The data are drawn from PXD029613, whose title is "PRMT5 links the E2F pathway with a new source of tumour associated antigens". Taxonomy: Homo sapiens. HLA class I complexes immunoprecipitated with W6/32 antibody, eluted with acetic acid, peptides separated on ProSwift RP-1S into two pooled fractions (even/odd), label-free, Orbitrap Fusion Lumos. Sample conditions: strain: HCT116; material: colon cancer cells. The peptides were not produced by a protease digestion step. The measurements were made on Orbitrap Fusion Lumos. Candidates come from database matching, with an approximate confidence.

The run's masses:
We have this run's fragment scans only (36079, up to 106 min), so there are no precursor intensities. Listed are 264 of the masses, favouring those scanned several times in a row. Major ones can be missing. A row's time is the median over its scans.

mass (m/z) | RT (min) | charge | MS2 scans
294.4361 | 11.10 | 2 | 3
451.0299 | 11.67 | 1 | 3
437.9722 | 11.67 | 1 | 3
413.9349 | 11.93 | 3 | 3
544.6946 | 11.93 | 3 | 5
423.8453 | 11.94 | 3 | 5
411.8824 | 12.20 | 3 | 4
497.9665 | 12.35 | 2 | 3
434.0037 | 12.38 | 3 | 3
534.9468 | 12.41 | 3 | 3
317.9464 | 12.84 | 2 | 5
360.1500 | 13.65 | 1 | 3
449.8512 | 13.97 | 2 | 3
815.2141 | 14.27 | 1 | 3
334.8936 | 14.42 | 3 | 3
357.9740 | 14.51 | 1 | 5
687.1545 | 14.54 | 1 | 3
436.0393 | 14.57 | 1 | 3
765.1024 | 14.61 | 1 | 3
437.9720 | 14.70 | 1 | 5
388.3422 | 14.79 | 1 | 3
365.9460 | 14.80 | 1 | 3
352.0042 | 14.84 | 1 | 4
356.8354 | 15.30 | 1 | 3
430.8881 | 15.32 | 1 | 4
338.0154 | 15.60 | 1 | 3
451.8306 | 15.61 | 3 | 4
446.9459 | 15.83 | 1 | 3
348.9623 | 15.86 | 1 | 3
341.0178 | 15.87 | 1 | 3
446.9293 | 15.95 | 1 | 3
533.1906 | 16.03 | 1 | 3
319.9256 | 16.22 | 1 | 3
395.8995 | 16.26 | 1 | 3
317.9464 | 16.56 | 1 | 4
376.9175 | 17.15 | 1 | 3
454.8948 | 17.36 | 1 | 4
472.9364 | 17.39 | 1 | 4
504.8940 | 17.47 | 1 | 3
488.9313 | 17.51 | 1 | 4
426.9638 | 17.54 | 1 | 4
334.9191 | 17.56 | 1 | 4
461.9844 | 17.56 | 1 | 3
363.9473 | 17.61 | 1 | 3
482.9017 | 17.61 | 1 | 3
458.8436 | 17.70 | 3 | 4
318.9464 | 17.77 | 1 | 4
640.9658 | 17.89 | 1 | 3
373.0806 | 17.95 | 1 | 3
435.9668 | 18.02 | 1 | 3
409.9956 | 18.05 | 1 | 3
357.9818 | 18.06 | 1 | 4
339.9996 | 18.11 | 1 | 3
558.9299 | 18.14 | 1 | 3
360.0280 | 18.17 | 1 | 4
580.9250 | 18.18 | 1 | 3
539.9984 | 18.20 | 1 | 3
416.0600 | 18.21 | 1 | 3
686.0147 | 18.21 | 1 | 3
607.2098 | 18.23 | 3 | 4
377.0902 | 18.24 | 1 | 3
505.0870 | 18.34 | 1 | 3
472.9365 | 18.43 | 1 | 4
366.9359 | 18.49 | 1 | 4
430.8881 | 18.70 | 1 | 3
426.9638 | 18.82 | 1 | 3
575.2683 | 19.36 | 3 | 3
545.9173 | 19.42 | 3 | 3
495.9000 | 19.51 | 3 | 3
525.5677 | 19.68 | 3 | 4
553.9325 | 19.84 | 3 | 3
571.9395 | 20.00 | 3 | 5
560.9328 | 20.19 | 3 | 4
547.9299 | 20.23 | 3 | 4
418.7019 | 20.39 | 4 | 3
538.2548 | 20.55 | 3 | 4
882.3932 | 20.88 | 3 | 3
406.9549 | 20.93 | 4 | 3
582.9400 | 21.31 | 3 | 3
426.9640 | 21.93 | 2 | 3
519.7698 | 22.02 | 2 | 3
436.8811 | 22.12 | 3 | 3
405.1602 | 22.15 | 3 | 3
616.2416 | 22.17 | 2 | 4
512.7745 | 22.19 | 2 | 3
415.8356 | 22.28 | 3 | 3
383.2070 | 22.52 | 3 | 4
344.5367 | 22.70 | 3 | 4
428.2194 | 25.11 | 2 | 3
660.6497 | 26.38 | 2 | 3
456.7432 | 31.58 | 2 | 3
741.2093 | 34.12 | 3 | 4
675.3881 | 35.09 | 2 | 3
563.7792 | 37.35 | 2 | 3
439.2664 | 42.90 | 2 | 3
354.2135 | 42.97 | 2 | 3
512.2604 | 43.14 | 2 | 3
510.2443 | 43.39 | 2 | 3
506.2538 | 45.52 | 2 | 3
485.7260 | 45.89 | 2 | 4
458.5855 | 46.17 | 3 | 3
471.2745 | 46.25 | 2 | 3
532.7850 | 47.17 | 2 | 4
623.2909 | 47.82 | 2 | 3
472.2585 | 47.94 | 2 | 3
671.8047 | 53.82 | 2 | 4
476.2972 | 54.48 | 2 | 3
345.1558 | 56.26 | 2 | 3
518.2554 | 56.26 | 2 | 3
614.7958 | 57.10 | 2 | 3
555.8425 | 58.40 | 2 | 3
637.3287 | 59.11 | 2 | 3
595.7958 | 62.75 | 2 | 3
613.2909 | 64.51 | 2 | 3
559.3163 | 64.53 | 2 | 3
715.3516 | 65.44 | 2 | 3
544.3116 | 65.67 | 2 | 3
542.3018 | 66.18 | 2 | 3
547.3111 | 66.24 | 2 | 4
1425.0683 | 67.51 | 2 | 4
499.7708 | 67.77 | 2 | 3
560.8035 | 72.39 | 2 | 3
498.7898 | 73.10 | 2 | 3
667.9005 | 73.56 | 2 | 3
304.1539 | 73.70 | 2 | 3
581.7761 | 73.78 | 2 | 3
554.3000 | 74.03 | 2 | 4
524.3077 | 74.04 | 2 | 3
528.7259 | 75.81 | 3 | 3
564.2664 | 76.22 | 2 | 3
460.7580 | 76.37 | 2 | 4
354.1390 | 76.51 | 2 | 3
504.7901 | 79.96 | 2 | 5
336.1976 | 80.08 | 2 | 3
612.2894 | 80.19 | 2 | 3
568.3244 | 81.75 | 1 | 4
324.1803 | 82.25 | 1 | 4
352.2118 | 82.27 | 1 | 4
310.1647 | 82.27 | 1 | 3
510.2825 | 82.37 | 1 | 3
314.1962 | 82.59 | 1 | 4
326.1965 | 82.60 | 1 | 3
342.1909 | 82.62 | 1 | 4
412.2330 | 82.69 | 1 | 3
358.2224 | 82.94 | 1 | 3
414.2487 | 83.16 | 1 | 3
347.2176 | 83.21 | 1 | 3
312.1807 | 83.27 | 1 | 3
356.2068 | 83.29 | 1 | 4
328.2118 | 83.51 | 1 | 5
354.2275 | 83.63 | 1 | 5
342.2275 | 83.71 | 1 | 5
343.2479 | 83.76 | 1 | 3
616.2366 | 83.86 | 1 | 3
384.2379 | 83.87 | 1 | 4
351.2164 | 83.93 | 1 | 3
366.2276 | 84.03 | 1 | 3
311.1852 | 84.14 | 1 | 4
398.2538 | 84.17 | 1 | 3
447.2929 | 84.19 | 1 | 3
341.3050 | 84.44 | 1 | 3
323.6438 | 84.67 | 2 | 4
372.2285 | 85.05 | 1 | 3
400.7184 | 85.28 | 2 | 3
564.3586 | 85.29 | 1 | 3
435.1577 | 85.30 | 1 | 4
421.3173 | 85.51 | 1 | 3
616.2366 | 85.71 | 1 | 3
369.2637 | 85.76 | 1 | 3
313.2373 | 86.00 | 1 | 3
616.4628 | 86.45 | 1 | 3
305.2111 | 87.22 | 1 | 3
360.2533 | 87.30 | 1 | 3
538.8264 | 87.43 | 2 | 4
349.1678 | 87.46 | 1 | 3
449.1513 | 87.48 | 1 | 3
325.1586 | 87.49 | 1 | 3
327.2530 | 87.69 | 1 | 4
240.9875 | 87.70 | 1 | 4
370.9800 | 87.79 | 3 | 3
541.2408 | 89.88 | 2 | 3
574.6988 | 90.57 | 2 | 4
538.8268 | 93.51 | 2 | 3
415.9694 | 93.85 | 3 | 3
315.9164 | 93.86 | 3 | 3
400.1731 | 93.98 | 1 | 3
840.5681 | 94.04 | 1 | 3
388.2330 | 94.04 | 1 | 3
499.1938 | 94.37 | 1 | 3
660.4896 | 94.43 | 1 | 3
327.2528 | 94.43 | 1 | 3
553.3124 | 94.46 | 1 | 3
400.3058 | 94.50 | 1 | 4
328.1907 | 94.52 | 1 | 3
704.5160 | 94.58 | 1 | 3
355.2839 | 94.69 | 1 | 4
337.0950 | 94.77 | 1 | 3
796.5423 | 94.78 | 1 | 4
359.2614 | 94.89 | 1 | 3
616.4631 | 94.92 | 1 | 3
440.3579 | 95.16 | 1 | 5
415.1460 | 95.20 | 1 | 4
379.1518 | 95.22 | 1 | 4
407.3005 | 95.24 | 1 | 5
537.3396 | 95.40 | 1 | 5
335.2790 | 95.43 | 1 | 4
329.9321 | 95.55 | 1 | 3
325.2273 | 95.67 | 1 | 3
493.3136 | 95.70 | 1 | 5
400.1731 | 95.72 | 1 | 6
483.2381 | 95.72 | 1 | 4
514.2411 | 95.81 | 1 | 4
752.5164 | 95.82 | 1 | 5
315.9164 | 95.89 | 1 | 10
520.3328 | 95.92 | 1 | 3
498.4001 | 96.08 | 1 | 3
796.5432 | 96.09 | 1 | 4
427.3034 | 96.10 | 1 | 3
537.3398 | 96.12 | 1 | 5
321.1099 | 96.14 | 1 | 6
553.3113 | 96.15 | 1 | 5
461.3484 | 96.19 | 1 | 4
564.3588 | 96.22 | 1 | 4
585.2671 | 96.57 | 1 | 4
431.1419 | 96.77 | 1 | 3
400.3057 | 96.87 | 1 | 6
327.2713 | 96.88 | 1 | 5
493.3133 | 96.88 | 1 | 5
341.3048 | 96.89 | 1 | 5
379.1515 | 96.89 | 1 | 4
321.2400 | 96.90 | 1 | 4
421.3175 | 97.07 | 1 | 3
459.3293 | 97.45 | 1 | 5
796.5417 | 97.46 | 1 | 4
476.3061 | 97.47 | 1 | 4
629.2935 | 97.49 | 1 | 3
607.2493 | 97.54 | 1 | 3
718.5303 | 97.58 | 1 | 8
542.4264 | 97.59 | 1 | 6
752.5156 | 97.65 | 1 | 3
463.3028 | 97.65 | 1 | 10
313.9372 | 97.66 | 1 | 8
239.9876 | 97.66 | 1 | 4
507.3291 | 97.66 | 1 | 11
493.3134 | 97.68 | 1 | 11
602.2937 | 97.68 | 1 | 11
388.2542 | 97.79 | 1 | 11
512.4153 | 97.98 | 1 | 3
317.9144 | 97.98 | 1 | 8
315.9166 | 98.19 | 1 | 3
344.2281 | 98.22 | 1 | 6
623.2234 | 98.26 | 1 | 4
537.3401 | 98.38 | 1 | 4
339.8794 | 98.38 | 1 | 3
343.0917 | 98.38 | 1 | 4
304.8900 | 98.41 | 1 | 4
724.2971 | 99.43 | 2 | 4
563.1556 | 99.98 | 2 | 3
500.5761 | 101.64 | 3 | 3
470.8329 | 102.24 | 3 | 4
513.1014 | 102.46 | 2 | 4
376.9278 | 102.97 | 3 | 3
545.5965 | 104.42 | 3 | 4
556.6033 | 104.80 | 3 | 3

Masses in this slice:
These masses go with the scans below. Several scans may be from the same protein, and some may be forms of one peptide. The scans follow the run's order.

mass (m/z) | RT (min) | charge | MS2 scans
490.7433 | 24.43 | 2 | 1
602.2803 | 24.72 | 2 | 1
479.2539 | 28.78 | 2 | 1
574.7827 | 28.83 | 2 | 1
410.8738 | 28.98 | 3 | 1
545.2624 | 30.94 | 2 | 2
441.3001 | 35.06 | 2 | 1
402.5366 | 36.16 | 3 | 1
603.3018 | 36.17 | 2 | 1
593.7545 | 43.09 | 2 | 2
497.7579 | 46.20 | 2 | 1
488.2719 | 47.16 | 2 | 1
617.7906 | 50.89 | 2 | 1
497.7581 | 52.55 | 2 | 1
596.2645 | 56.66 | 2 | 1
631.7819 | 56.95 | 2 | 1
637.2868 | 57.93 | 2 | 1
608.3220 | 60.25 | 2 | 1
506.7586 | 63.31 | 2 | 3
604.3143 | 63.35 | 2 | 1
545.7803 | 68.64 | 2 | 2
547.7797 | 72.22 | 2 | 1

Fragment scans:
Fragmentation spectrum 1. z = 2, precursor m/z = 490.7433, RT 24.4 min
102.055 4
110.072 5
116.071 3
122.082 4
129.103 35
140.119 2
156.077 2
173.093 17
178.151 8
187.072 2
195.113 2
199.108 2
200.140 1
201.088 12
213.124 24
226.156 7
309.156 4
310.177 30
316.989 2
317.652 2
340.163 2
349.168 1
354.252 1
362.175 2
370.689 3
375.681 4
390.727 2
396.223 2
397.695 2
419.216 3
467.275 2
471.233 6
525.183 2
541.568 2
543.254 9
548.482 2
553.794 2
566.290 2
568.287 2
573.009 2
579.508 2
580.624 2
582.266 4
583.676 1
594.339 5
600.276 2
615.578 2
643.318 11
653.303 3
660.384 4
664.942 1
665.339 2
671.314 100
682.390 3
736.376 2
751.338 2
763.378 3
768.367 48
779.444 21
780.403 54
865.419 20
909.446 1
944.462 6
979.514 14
Peaks accounted for:
b(6)	671.314
y(7)	780.403
b(7)	768.367
y(3)	310.177
y(2)	213.124
b(8)	865.419
a(2)	173.093
b(2)	201.088
a(6)	643.318
b(5)	543.254
int. GERQ	471.233
y(5)	594.339
b(7)-H2O 2+	375.681
immonium E	102.055
y(7)-NH3	763.378
b(6)-H2O	653.303
y(1)	116.071
y(2)-H2O	195.113
int. EG	187.072
b(7)-NH3	751.338
y(8)	909.446
Proposed sequence: AEGERQPPP, 0.99

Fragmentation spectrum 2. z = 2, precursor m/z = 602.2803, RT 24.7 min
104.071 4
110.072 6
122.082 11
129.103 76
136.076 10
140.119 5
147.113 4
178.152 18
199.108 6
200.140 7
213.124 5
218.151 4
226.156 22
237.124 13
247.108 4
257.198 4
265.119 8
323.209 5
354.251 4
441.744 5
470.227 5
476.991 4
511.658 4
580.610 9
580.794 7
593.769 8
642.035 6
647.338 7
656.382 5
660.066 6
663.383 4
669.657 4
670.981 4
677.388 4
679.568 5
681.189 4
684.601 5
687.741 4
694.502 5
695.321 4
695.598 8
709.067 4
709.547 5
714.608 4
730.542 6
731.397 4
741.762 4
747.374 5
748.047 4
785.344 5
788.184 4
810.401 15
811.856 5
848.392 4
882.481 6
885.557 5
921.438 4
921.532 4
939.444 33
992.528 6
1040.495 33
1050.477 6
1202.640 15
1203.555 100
Peaks accounted for:
parent	1203.555
y(1)-H2O	129.103
y(7)	939.444
y(8)	1040.495
y(6)	810.401
a(2)	237.124
immonium Y	136.076
parent-NH3 2+	593.769
b(2)	265.119
y(5)	647.338
y(7) 2+	470.227
y(7)-H2O	921.438
y(2)-H2O	257.198
y(1)	147.113
b(2)-H2O	247.108
Proposed sequence: YTEYNEEKK, 0.99

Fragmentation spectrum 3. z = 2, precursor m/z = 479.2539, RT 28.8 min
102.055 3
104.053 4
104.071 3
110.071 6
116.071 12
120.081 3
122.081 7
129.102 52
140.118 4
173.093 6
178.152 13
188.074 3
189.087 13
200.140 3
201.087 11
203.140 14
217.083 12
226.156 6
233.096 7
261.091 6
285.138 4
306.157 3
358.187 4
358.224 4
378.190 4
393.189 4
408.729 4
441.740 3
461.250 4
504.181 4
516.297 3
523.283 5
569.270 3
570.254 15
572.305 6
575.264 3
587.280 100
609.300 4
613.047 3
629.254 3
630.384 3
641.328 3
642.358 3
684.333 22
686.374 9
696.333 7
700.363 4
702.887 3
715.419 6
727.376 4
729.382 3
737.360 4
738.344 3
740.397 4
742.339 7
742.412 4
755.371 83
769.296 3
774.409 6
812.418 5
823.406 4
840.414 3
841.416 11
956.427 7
Peaks accounted for:
b(5)	587.280
b(7)	755.371
b(6)	684.333
b(5)-NH3	570.254
y(2)	203.140
y(6)	572.305
b(7)-H2O	737.360
y(7)	700.363
b(7) 2+	378.190
a(7)	727.376
b(5)-H2O 2+	285.138
b(7)-NH3	738.344
immonium E	102.055
b(5)-H2O	569.270
Proposed sequence: KEQSNPALA, 0.99

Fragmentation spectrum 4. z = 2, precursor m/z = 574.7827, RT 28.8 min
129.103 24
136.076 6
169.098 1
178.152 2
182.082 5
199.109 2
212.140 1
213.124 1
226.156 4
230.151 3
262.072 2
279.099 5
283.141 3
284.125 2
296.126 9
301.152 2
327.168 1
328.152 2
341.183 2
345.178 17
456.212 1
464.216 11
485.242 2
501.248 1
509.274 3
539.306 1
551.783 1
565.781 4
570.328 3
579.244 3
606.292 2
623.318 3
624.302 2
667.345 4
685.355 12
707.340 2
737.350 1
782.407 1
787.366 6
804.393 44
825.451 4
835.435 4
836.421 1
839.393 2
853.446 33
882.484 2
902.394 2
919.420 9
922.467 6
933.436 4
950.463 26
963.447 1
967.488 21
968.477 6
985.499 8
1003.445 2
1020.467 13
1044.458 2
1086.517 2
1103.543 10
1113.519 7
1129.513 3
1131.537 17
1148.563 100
Peaks accounted for:
parent	1148.563
y(7)	804.393
b(8)	853.446
b(9)-NH3	950.463
b(9)	967.488
b(3)	345.178
y(9)	1020.467
b(6)	685.355
y(4)	464.216
y(2)	296.126
y(8)	919.420
immonium Y	136.076
y(7)-NH3	787.366
y(1)	182.082
y(2)-NH3	279.099
int. PK	226.156
a(8)	825.451
b(6)-H2O	667.345
parent-H2O 2+	565.781
b(8)-H2O	835.435
y(5)	579.244
b(5)	570.328
int. PKDPAN	623.318
b(2)	230.151
int. PAN	283.141
int. PKDPA	509.274
y(9)-NH3	1003.445
int. DPK	341.183
y(8)-NH3	902.394
int. DPA	284.125
y(6)	707.340
b(3)-NH3	328.152
b(7)	782.407
b(2)-NH3	213.124
b(8)-NH3	836.421
int. DPKD	456.212
b(3)-H2O	327.168
b(2)-H2O	212.140
int. PA	169.098
Proposed sequence: KTDPKDPANY, 0.99

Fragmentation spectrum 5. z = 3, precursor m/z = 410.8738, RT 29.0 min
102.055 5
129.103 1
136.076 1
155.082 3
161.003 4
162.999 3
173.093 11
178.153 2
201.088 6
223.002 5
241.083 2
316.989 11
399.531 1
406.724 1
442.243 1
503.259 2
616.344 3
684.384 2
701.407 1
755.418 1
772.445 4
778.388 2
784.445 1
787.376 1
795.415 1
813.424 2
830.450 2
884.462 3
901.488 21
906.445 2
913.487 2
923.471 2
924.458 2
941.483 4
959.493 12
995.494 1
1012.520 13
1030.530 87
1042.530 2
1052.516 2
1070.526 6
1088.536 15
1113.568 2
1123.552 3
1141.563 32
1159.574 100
Peaks accounted for:
y(9)	1159.574
y(8)	1030.530
b(9)	1141.563
y(7)	901.488
b(8)	1012.520
a(2)	173.093
b(2)	201.088
immonium E	102.055
y(6)	772.445
b(9)-H2O	1123.552
b(7)	884.462
y(5)	616.344
y(4)	503.259
a(9)	1113.568
b(8)-NH3	995.494
y(7)-H2O 2+	442.243
y(6)-NH3	755.418
Proposed sequence: AEEERLRQEA, 0.95

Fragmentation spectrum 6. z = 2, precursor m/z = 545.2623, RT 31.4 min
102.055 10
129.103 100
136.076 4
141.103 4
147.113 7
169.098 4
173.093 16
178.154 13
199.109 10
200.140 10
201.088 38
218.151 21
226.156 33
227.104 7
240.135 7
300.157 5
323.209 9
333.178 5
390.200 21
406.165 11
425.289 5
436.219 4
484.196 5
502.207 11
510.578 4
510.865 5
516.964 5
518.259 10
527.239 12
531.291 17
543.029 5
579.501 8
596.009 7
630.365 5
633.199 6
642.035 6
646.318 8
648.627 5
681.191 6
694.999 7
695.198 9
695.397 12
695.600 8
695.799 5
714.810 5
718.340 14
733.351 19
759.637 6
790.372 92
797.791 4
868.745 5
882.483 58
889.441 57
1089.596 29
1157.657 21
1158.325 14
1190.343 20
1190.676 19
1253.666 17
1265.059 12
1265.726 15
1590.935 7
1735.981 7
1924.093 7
Peaks accounted for:
y(8)	790.372
y(9)	889.441
b(2)	201.088
y(7)	733.351
y(5)	531.291
a(2)	173.093
immonium E	102.055
y(6)	646.318
b(3)	300.157
y(9)-H2O 2+	436.219
Proposed sequence: AEVGSDGERVA, 0.98

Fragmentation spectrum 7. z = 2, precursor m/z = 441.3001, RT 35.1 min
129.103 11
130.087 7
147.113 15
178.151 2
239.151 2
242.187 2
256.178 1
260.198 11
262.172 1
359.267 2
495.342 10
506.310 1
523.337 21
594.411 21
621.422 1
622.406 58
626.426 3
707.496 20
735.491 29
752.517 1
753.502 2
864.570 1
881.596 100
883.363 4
Peaks accounted for:
parent	881.596
b(6)	622.406
b(7)	735.491
a(6)	594.411
b(5)	523.337
a(7)	707.496
y(1)	147.113
y(2)	260.198
y(1)-H2O	129.103
a(5)	495.342
y(1)-NH3	130.087
y(6)	626.426
b(2)-NH3	239.151
y(3)	359.267
y(2)-H2O	242.187
b(2)	256.178
b(5)-NH3	506.310
b(5) 2+	262.172
Proposed sequence: VRGPIVLK, 0.60; VRPVAVLK, 0.40
The evidence is split between these peptides.

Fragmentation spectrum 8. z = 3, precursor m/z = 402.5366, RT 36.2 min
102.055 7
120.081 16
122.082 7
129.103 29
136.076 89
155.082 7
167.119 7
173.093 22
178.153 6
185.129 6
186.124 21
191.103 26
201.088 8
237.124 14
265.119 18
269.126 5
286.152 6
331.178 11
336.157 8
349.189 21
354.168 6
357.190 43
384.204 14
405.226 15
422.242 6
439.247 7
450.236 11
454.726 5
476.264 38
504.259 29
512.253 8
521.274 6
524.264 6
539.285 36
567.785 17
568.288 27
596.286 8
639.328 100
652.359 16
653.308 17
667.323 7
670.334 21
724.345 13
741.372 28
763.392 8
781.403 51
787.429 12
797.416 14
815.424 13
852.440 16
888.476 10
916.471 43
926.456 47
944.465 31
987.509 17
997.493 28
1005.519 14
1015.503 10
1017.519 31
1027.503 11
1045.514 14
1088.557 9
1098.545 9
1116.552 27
Peaks accounted for:
a(5)	639.328
immonium Y	136.076
b(3)	357.190
a(4)	476.264
y(5)	539.285
b(4)	504.259
b(8)-H2O	997.493
b(9)	1116.552
y(2)	191.103
a(2)	173.093
int. YGK	349.189
y(9) 2+	567.785
y(8)-H2O	987.509
b(7)	852.440
immonium F	120.081
y(8)	1005.519
b(6)	724.345
int. GKYT	450.236
b(8)	1015.503
a(9)	1088.557
b(9)-H2O	1098.545
b(2)	201.088
y(3)-H2O	336.157
int. YGKY	512.253
int. ERFY	596.286
b(5)	667.323
immonium E	102.055
y(3)	354.168
y(5)-H2O	521.274
int. RFYG	524.264
Proposed sequence: AERFYGKYTA, 0.99

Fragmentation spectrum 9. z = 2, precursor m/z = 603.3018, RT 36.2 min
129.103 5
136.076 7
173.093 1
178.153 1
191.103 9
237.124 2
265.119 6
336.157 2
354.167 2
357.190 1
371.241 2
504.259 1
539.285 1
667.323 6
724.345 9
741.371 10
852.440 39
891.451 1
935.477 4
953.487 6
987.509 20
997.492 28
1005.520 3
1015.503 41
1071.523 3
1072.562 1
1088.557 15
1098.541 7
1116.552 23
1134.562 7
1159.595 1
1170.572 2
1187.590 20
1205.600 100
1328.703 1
Same neutral mass as scan 8, in a different charge state and at about the same time. Recurring here: scan 8's b(6), b(7), b(8), b(9), y(2), y(3), y(5) and y(8).
Peaks accounted for:
parent	1205.600
b(8)	1015.503
b(7)	852.440
b(8)-H2O	997.492
b(9)	1116.552
y(8)-H2O	987.509
a(9)	1088.557
b(6)	724.345
y(2)	191.103
y(9)	1134.562
b(9)-H2O	1098.541
immonium Y	136.076
b(5)	667.323
int. YT	265.119
y(8)	1005.520
int. YT-CO	237.124
y(3)	354.167
y(3)-H2O	336.157
a(2)	173.093
b(4)	504.259
b(3)	357.190
y(5)	539.285
Proposed sequence: AERFYGKYTA, 0.99

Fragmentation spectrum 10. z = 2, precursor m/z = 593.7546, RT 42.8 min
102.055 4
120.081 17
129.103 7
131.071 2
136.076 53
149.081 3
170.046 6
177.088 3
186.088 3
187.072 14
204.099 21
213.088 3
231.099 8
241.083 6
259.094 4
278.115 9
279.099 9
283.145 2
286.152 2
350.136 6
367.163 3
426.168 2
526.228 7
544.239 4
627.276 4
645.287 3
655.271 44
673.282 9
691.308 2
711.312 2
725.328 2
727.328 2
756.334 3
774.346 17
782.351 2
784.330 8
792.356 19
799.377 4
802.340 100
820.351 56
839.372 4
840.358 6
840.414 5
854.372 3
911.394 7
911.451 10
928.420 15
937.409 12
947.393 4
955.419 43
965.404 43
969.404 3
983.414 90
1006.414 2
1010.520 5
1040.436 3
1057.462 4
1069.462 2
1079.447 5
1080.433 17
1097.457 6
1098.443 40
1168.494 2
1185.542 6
Peaks accounted for:
b(6)-H2O	802.340
b(7)	983.414
b(6)	820.351
immonium Y	136.076
b(5)-H2O	655.271
a(7)	955.419
b(7)-H2O	965.404
y(2)	204.099
a(6)	792.356
b(8)-NH3	1080.433
immonium F	120.081
y(7)	928.420
y(2)-NH3	187.072
b(5)	673.282
int. YN	278.115
a(2)	231.099
b(4)-H2O	526.228
y(7)-NH3	911.394
y(3)-NH3	350.136
b(8)	1097.457
b(2)-H2O	241.083
b(8)-H2O	1079.447
a(1)	102.055
b(2)	259.094
y(6)	799.377
b(4)	544.239
y(8)	1057.462
y(2)-H2O	186.088
y(8)-NH3	1040.436
a(5)	645.287
y(3)	367.163
a(8)	1069.462
y(6)-NH3	782.351
int. ER	286.152
Proposed sequence: EEEREFYNA, 0.99

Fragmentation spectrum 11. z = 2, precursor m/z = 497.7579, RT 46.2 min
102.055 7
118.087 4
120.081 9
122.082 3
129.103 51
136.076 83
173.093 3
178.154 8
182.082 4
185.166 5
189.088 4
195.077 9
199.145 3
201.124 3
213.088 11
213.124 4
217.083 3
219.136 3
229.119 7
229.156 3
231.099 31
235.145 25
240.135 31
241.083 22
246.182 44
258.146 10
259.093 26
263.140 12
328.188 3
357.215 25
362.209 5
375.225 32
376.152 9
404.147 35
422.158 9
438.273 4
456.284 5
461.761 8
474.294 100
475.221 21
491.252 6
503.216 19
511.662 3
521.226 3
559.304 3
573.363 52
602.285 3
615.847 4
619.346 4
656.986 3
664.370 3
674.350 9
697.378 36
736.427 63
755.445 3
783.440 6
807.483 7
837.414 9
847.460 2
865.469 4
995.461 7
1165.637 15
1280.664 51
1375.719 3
Peaks accounted for:
y(4)	474.294
immonium Y	136.076
y(6)	736.427
y(5)	573.363
y(2)	246.182
b(3)-H2O	404.147
y(3)	375.225
int. EK-H2O	240.135
a(2)	231.099
b(2)	259.093
y(3)-H2O	357.215
int. YV-CO	235.145
b(2)-H2O	241.083
b(4)-H2O	503.216
int. YV	263.140
int. EK	258.146
b(3)	422.158
a(1)	102.055
int. VE	229.119
int. EYVV	491.252
y(4)-H2O	456.284
int. YVV	362.209
y(1)	118.087
y(7)	865.469
b(5)-H2O	602.285
y(2)-NH3	229.156
int. VV	199.145
int. VE-CO	201.124
b(4)	521.226
int. VVE	328.188
y(7)-H2O	847.460
Proposed sequence: EEYVVEKV, 0.99

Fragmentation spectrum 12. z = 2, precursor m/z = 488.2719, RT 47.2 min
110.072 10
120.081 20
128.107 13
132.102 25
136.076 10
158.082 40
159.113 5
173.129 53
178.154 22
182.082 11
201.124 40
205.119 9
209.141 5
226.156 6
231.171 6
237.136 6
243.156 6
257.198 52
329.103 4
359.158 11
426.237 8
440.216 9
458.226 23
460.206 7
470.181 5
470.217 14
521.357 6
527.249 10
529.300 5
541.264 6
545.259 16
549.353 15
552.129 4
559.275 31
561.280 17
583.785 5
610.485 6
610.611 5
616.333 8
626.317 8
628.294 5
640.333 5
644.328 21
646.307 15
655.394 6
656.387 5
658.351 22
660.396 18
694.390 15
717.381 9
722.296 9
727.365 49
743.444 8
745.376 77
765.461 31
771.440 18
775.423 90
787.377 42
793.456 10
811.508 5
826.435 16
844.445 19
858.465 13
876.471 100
Peaks accounted for:
y(8)	876.471
y(7)	775.423
b(7)	745.376
a(2)	173.129
b(7)-H2O	727.365
b(2)	201.124
b(5)	559.275
y(1)	132.102
int. DDKV	458.226
b(8)	844.445
y(6)	660.396
b(8)-H2O	826.435
y(8)-H2O	858.465
int. DDK	359.158
a(7)	717.381
int. TDDK	460.206
b(5)-H2O	541.264
y(2)	231.171
b(6)-H2O	640.333
Proposed sequence: VTDDKVSVL, 0.99

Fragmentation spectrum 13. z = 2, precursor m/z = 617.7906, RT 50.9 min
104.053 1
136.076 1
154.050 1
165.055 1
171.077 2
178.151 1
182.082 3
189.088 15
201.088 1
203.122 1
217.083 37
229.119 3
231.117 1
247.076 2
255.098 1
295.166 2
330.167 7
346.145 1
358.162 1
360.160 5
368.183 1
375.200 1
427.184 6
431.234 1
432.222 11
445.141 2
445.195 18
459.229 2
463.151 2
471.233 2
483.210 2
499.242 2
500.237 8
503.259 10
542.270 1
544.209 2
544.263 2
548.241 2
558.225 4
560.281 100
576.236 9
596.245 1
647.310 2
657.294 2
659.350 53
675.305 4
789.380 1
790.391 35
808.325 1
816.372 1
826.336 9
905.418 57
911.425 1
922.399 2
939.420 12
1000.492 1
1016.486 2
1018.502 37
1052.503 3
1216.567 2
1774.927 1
Peaks accounted for:
y(6)	560.281
y(9)	905.418
y(7)	659.350
b(2)	217.083
y(10)	1018.502
y(8)	790.391
b(4)	445.195
a(2)	189.088
y(4)	432.222
y(5)	503.259
b(5)	576.236
b(10)-NH3 2+	500.237
b(3)	330.167
b(4)-H2O	427.184
int. LDM	360.160
b(5)-H2O	558.225
b(6)	675.305
int. LD	229.119
a(5)	548.241
b(10)	1016.486
b(6)-H2O	657.294
int. LDMV	459.229
int. DM	247.076
a(6)	647.310
immonium M	104.053
int. DMV	346.145
int. MV-CO	203.122
y(10)-H2O	1000.492
int. ELD	358.162
y(3)	375.200
y(6)-H2O	542.270
y(2)-H2O	201.088
int. MV	231.117
Proposed sequence: SELDMVGAGREA, 0.99

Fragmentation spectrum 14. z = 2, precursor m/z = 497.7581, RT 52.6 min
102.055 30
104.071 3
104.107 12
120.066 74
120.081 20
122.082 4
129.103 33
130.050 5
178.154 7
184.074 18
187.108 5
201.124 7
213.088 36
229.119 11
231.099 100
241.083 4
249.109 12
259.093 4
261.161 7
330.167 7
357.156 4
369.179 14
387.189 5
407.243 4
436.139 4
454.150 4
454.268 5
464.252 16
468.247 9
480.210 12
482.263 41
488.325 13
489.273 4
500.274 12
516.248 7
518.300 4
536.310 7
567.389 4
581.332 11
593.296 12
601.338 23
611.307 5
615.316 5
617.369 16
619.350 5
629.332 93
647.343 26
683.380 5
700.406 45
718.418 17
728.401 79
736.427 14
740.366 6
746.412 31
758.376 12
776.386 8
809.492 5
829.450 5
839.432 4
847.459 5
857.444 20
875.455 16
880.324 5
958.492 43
Peaks accounted for:
a(2)	231.099
b(5)-H2O	629.332
b(6)-H2O	728.401
y(1)	120.066
b(4)-H2O	482.263
b(6)	746.412
a(1)	102.055
b(5)	647.343
b(7)-H2O	857.444
immonium F	120.081
y(6)-H2O	718.418
b(7)	875.455
y(6)	736.427
b(3)-H2O	369.179
int. KLFV	488.325
y(2)	249.109
b(4)	500.274
int. VE	229.119
y(3)-H2O	330.167
int. VE-CO	201.124
int. LF	261.161
a(5)	619.350
b(3)	387.189
y(7)-H2O	847.459
b(2)-H2O	241.083
int. LFVE	489.273
int. EKLF	518.300
b(2)	259.093
Proposed sequence: EEKLFVET, 0.99

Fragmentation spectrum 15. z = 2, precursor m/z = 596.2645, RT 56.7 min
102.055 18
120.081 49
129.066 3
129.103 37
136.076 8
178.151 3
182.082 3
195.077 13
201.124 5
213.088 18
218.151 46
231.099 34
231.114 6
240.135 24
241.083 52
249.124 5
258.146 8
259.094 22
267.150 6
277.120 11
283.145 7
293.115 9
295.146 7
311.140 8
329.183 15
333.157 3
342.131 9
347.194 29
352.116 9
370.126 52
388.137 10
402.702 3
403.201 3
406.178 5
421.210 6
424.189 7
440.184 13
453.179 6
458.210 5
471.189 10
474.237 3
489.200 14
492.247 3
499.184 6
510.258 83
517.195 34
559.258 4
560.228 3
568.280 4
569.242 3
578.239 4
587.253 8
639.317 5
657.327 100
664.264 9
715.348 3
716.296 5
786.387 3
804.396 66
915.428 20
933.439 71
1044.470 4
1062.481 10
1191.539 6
Peaks accounted for:
y(5)	657.327
y(4)	510.258
y(7)	933.439
y(6)	804.396
b(2)-H2O	241.083
b(3)-H2O	370.126
immonium F	120.081
y(2)	218.151
a(2)	231.099
b(4)-H2O	517.195
y(3)	347.194
int. EK-H2O	240.135
b(2)	259.094
y(7)-H2O	915.428
a(1)	102.055
y(3)-H2O	329.183
int. FYE	440.184
int. EF	277.120
y(8)	1062.481
b(3)	388.137
b(5)-H2O	664.264
int. YE	293.115
int. FY	311.140
int. EFFY	587.253
immonium Y	136.076
int. EK	258.146
int. EFF	424.189
int. FY-CO	283.145
int. FF	295.146
int. YEK	421.210
int. FF-CO	267.150
int. EFF-H2O	406.178
y(5)-H2O	639.317
int. EF-CO	249.124
int. FFY	458.210
y(2)-NH3	201.124
int. FYEK	568.280
y(8)-H2O	1044.470
int. YEK-H2O	403.201
y(4)-H2O	492.247
y(6)-H2O	786.387
y(6) 2+	402.702
Proposed sequence: EEEFFYEKA, 0.99

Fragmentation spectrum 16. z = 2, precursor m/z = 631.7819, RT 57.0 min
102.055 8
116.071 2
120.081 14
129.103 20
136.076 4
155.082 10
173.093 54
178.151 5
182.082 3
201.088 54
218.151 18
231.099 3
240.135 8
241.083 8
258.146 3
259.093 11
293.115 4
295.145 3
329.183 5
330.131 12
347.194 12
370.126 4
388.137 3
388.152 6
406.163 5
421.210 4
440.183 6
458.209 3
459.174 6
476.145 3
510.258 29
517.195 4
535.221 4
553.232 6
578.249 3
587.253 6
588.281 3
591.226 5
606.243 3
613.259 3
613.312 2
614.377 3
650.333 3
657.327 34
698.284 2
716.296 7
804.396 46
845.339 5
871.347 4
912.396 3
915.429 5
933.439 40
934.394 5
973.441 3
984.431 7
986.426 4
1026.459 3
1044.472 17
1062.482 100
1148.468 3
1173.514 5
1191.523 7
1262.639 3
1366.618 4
Compared with scan 15, the neutral mass is about 71.03 Da heavier. Shared peaks include that scan's y(2), y(3), y(4), y(5), y(6), y(7) and y(8). Shifted by that mass: that scan's b(2) to 330.131 (b(3) here), b(3) to 459.174 (b(4) here).
Peaks accounted for:
y(8)	1062.482
a(2)	173.093
b(2)	201.088
y(6)	804.396
y(7)	933.439
y(5)	657.327
y(4)	510.258
y(2)	218.151
y(8)-H2O	1044.472
immonium F	120.081
y(3)	347.194
b(3)	330.131
int. EE	259.093
int. EK-H2O	240.135
immonium E	102.055
int. EE-H2O	241.083
y(9)	1191.523
int. EEFF	553.232
b(4)	459.174
int. EEF-H2O	388.152
int. EFFY	587.253
int. FYE	440.183
int. EEF	406.163
y(7)-H2O	915.429
b(9)	1173.514
y(3)-H2O	329.183
int. YE	293.115
immonium Y	136.076
int. EEE-H2O	370.126
int. YEK	421.210
int. EE-CO	231.099
a(5)	578.249
int. FFY	458.209
int. FF	295.145
int. EK	258.146
int. EEE	388.137
b(5)	606.243
Proposed sequence: AEEEFFYEKA, 0.99

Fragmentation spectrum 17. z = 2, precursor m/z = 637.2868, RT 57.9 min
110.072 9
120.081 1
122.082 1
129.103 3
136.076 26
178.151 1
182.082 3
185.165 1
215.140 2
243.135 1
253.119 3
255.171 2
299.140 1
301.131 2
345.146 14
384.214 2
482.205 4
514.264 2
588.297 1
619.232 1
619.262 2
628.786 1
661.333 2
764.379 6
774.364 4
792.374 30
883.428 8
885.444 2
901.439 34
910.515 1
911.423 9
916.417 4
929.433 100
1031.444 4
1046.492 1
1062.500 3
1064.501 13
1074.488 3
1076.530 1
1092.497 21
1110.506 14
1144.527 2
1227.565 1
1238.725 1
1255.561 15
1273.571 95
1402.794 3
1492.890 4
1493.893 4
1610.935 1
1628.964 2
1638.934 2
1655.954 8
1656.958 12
Peaks accounted for:
b(7)	929.433
parent	1273.571
a(7)	901.439
b(6)	792.374
immonium Y	136.076
b(8)	1092.497
y(2)	345.146
a(8)	1064.501
immonium H	110.072
b(7)-H2O	911.423
a(6)	764.379
y(3)	482.205
y(7)	1031.444
y(6)	916.417
b(6)-H2O	774.364
y(1)	182.082
b(8)-H2O	1074.488
a(2)	215.140
y(8)	1144.527
b(5)	661.333
b(4)	514.264
int. HY	301.131
immonium F	120.081
b(2)	243.135
Proposed sequence: ELDRFMHYY, 0.99

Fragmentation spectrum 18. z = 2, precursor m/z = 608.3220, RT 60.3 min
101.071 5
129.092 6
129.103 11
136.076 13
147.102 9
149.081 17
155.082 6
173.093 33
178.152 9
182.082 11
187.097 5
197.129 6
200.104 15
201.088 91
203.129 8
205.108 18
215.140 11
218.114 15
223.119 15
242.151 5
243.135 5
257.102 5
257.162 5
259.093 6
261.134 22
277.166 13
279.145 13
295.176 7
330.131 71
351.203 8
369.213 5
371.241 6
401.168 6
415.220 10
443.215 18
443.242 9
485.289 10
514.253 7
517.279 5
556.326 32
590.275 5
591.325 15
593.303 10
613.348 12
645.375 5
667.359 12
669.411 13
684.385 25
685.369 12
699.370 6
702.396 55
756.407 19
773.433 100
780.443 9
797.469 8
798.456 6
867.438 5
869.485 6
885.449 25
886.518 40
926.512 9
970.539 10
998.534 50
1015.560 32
Peaks accounted for:
y(7)	773.433
b(2)	201.088
b(3)	330.131
y(6)	702.396
b(9)	998.534
y(8)	886.518
a(2)	173.093
y(9)	1015.560
int. KWLQ	556.326
b(8)	885.449
y(7)-NH3	756.407
b(4)	443.215
y(2)-H2O	200.104
y(2)	218.114
y(6)-NH3	685.369
int. EI-CO	215.140
a(4)	415.220
a(9)	970.539
int. GKWL	485.289
int. AGKW	443.242
b(5)	514.253
b(7)	699.370
y(8)-NH3	869.485
int. EE	259.093
immonium Q	101.071
y(5)	645.375
y(4)	517.279
b(8)-H2O	867.438
int. LQ	242.151
int. EI	243.135
int. AGK	257.162
Proposed sequence: AEEIAGKWLQA, 0.99

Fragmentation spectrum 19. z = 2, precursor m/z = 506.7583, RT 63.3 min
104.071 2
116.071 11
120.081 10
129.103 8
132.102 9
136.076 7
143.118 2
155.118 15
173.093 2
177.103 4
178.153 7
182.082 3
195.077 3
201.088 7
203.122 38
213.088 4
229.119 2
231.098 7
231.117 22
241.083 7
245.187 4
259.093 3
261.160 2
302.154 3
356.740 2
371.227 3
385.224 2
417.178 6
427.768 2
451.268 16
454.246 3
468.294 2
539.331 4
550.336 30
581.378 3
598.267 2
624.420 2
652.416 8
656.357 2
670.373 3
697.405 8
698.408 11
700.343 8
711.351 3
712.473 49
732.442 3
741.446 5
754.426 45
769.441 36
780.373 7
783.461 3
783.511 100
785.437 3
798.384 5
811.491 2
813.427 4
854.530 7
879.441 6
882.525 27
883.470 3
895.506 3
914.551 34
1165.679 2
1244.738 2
Peaks accounted for:
y(6)	754.426
y(4)	550.336
y(3)	451.268
immonium F	120.081
y(5)	697.405
b(6)-H2O	700.343
a(2)	231.098
b(2)-H2O	241.083
immonium Y	136.076
b(7)-H2O	813.427
y(1)	182.082
b(2)	259.093
y(7)	883.470
Proposed sequence: EEGFVRLY, 0.99
Probably co-isolated: VMAPRTLLL/2 at m/z 507.31, with y(1) 132.102, b(2) 231.117, y(2) 245.187, b(3) 302.154, b(6) 656.357, y(6) 712.473, b(7) 769.441, y(7) 783.511, b(8) 882.525, y(8) 914.551

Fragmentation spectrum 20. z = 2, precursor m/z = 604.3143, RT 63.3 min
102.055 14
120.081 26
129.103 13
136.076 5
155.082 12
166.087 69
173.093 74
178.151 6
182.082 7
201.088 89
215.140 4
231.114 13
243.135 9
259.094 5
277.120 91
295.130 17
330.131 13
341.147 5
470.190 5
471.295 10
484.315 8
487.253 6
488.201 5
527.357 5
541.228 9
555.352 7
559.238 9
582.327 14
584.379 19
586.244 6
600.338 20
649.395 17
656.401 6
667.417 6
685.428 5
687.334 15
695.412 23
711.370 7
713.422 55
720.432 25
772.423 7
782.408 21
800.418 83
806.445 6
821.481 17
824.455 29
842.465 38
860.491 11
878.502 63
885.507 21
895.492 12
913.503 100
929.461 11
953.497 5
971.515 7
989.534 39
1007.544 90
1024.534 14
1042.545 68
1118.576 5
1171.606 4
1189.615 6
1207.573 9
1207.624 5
Peaks accounted for:
b(9)	913.503
y(2)-H2O	277.120
y(9)	1007.544
b(2)	201.088
b(8)	800.418
a(2)	173.093
y(1)	166.087
b(10)	1042.545
y(8)	878.502
y(9)-H2O	989.534
immonium F	120.081
y(6)	720.432
b(8)-H2O	782.408
a(9)	885.507
y(7)	821.481
y(5)	649.395
y(2)	295.130
b(7)	687.334
immonium E	102.055
b(10)-H2O	1024.534
b(3)	330.131
b(9)-H2O	895.492
y(8)-H2O	860.491
int. IE	243.135
b(6)-H2O	541.228
b(6)	559.238
int. KLIE	484.315
a(8)	772.423
b(5)	488.201
b(5)-H2O	470.190
int. EE	259.094
y(10)-H2O	1118.576
parent	1207.624
int. IE-CO	215.140
Proposed sequence: AEEGTAKLIEF, 0.99

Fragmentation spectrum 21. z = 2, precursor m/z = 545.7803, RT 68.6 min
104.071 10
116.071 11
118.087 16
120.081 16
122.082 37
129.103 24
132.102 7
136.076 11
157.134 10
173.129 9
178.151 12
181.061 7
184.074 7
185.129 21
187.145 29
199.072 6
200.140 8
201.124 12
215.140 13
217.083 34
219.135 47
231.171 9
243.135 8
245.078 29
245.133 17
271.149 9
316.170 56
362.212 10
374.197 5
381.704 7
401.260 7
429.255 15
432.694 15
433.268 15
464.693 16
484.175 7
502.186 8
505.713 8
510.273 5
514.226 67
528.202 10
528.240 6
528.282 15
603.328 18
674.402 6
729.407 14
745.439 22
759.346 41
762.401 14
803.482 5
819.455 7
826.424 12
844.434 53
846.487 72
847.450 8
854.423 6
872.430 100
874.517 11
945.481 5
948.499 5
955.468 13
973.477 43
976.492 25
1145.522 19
Peaks accounted for:
b(7)	872.430
y(7)	846.487
a(7)	844.434
y(2)	219.135
b(8)	973.477
b(6)	759.346
a(2)	217.083
b(2)	245.078
y(6)	745.439
y(1)	118.087
b(8)-H2O	955.468
y(2)-H2O	201.124
b(7)-H2O	854.423
y(5)	674.402
a(8)	945.481
Proposed sequence: DETARWITV, 0.99

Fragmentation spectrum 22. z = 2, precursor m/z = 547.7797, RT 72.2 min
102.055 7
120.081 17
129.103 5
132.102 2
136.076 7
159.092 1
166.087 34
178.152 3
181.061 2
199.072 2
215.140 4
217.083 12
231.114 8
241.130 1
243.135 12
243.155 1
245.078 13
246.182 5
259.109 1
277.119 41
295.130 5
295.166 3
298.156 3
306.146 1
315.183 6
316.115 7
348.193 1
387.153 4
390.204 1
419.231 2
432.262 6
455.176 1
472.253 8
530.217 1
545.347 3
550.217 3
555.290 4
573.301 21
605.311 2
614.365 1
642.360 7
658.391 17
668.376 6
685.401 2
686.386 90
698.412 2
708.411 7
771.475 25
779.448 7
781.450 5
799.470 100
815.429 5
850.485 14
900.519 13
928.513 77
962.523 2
Peaks accounted for:
y(7)	850.485
b(2)	245.078
a(2)	217.083
y(6)	779.448
immonium Y	136.076
immonium E	102.055
y(5)	708.411
b(3)	316.115
y(3)	432.262
y(2)	246.182
b(4)	387.153
y(4)	545.347
b(5)	550.217
immonium W	159.092
Proposed sequence: DEAAYIWKV, 0.90

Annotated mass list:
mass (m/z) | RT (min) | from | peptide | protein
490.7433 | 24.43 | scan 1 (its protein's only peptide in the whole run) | AEGERQPPP | PTPA (rests on one peptide)
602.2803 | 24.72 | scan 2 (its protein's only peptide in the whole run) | YTEYNEEKK | STAMBP (rests on one peptide)
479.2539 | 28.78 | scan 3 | KEQSNPALA | CDK7
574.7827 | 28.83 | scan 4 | KTDPKDPANY | USP7
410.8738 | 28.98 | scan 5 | AEEERLRQEA | EIF3A
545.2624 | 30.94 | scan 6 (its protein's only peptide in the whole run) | AEVGSDGERVA | FBXO10 (rests on one peptide)
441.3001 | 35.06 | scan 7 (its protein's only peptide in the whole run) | VRGPIVLK (uncertain) | GPT2, if the peptide is right (rests on one peptide)
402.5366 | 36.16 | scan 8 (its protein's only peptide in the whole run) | AERFYGKYTA | SYF2 (rests on one peptide)
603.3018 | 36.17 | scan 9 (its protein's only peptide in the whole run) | AERFYGKYTA | SYF2 (rests on one peptide)
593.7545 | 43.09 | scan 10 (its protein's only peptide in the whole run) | EEEREFYNA | SNIP1 (rests on one peptide)
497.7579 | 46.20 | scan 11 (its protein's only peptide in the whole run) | EEYVVEKV | CBX1 (or a close relative) (rests on one peptide)
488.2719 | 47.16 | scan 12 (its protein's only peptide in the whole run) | VTDDKVSVL | TMEM132A (rests on one peptide)
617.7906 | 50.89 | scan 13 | SELDMVGAGREA | NELFA
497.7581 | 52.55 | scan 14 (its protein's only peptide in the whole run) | EEKLFVET | MRPS23 (rests on one peptide)
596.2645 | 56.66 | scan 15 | EEEFFYEKA | BCCIP
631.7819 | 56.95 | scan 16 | AEEEFFYEKA | BCCIP
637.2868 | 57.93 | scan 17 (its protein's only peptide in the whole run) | ELDRFMHYY | ANKIB1 (rests on one peptide)
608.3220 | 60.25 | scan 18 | AEEIAGKWLQA | UBR2
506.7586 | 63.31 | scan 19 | EEGFVRLY | DTL
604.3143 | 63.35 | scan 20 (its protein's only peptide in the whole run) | AEEGTAKLIEF | GALK2 (rests on one peptide)
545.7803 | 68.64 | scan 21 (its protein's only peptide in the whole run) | DETARWITV | TMEM11 (rests on one peptide)
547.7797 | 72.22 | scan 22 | DEAAYIWKV | DTL

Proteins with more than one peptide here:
- Scans 15 and 16: 2 peptides of BRCA2 and CDKN1A-interacting protein (BCCIP, Q9P287). These scans cover residues 251-260 of its 314 residues.
- Scans 19 and 22: 2 peptides of Denticleless protein homolog (DTL, Q9NZJ0). These scans cover residues 72-79 and 338-346 of its 730 residues.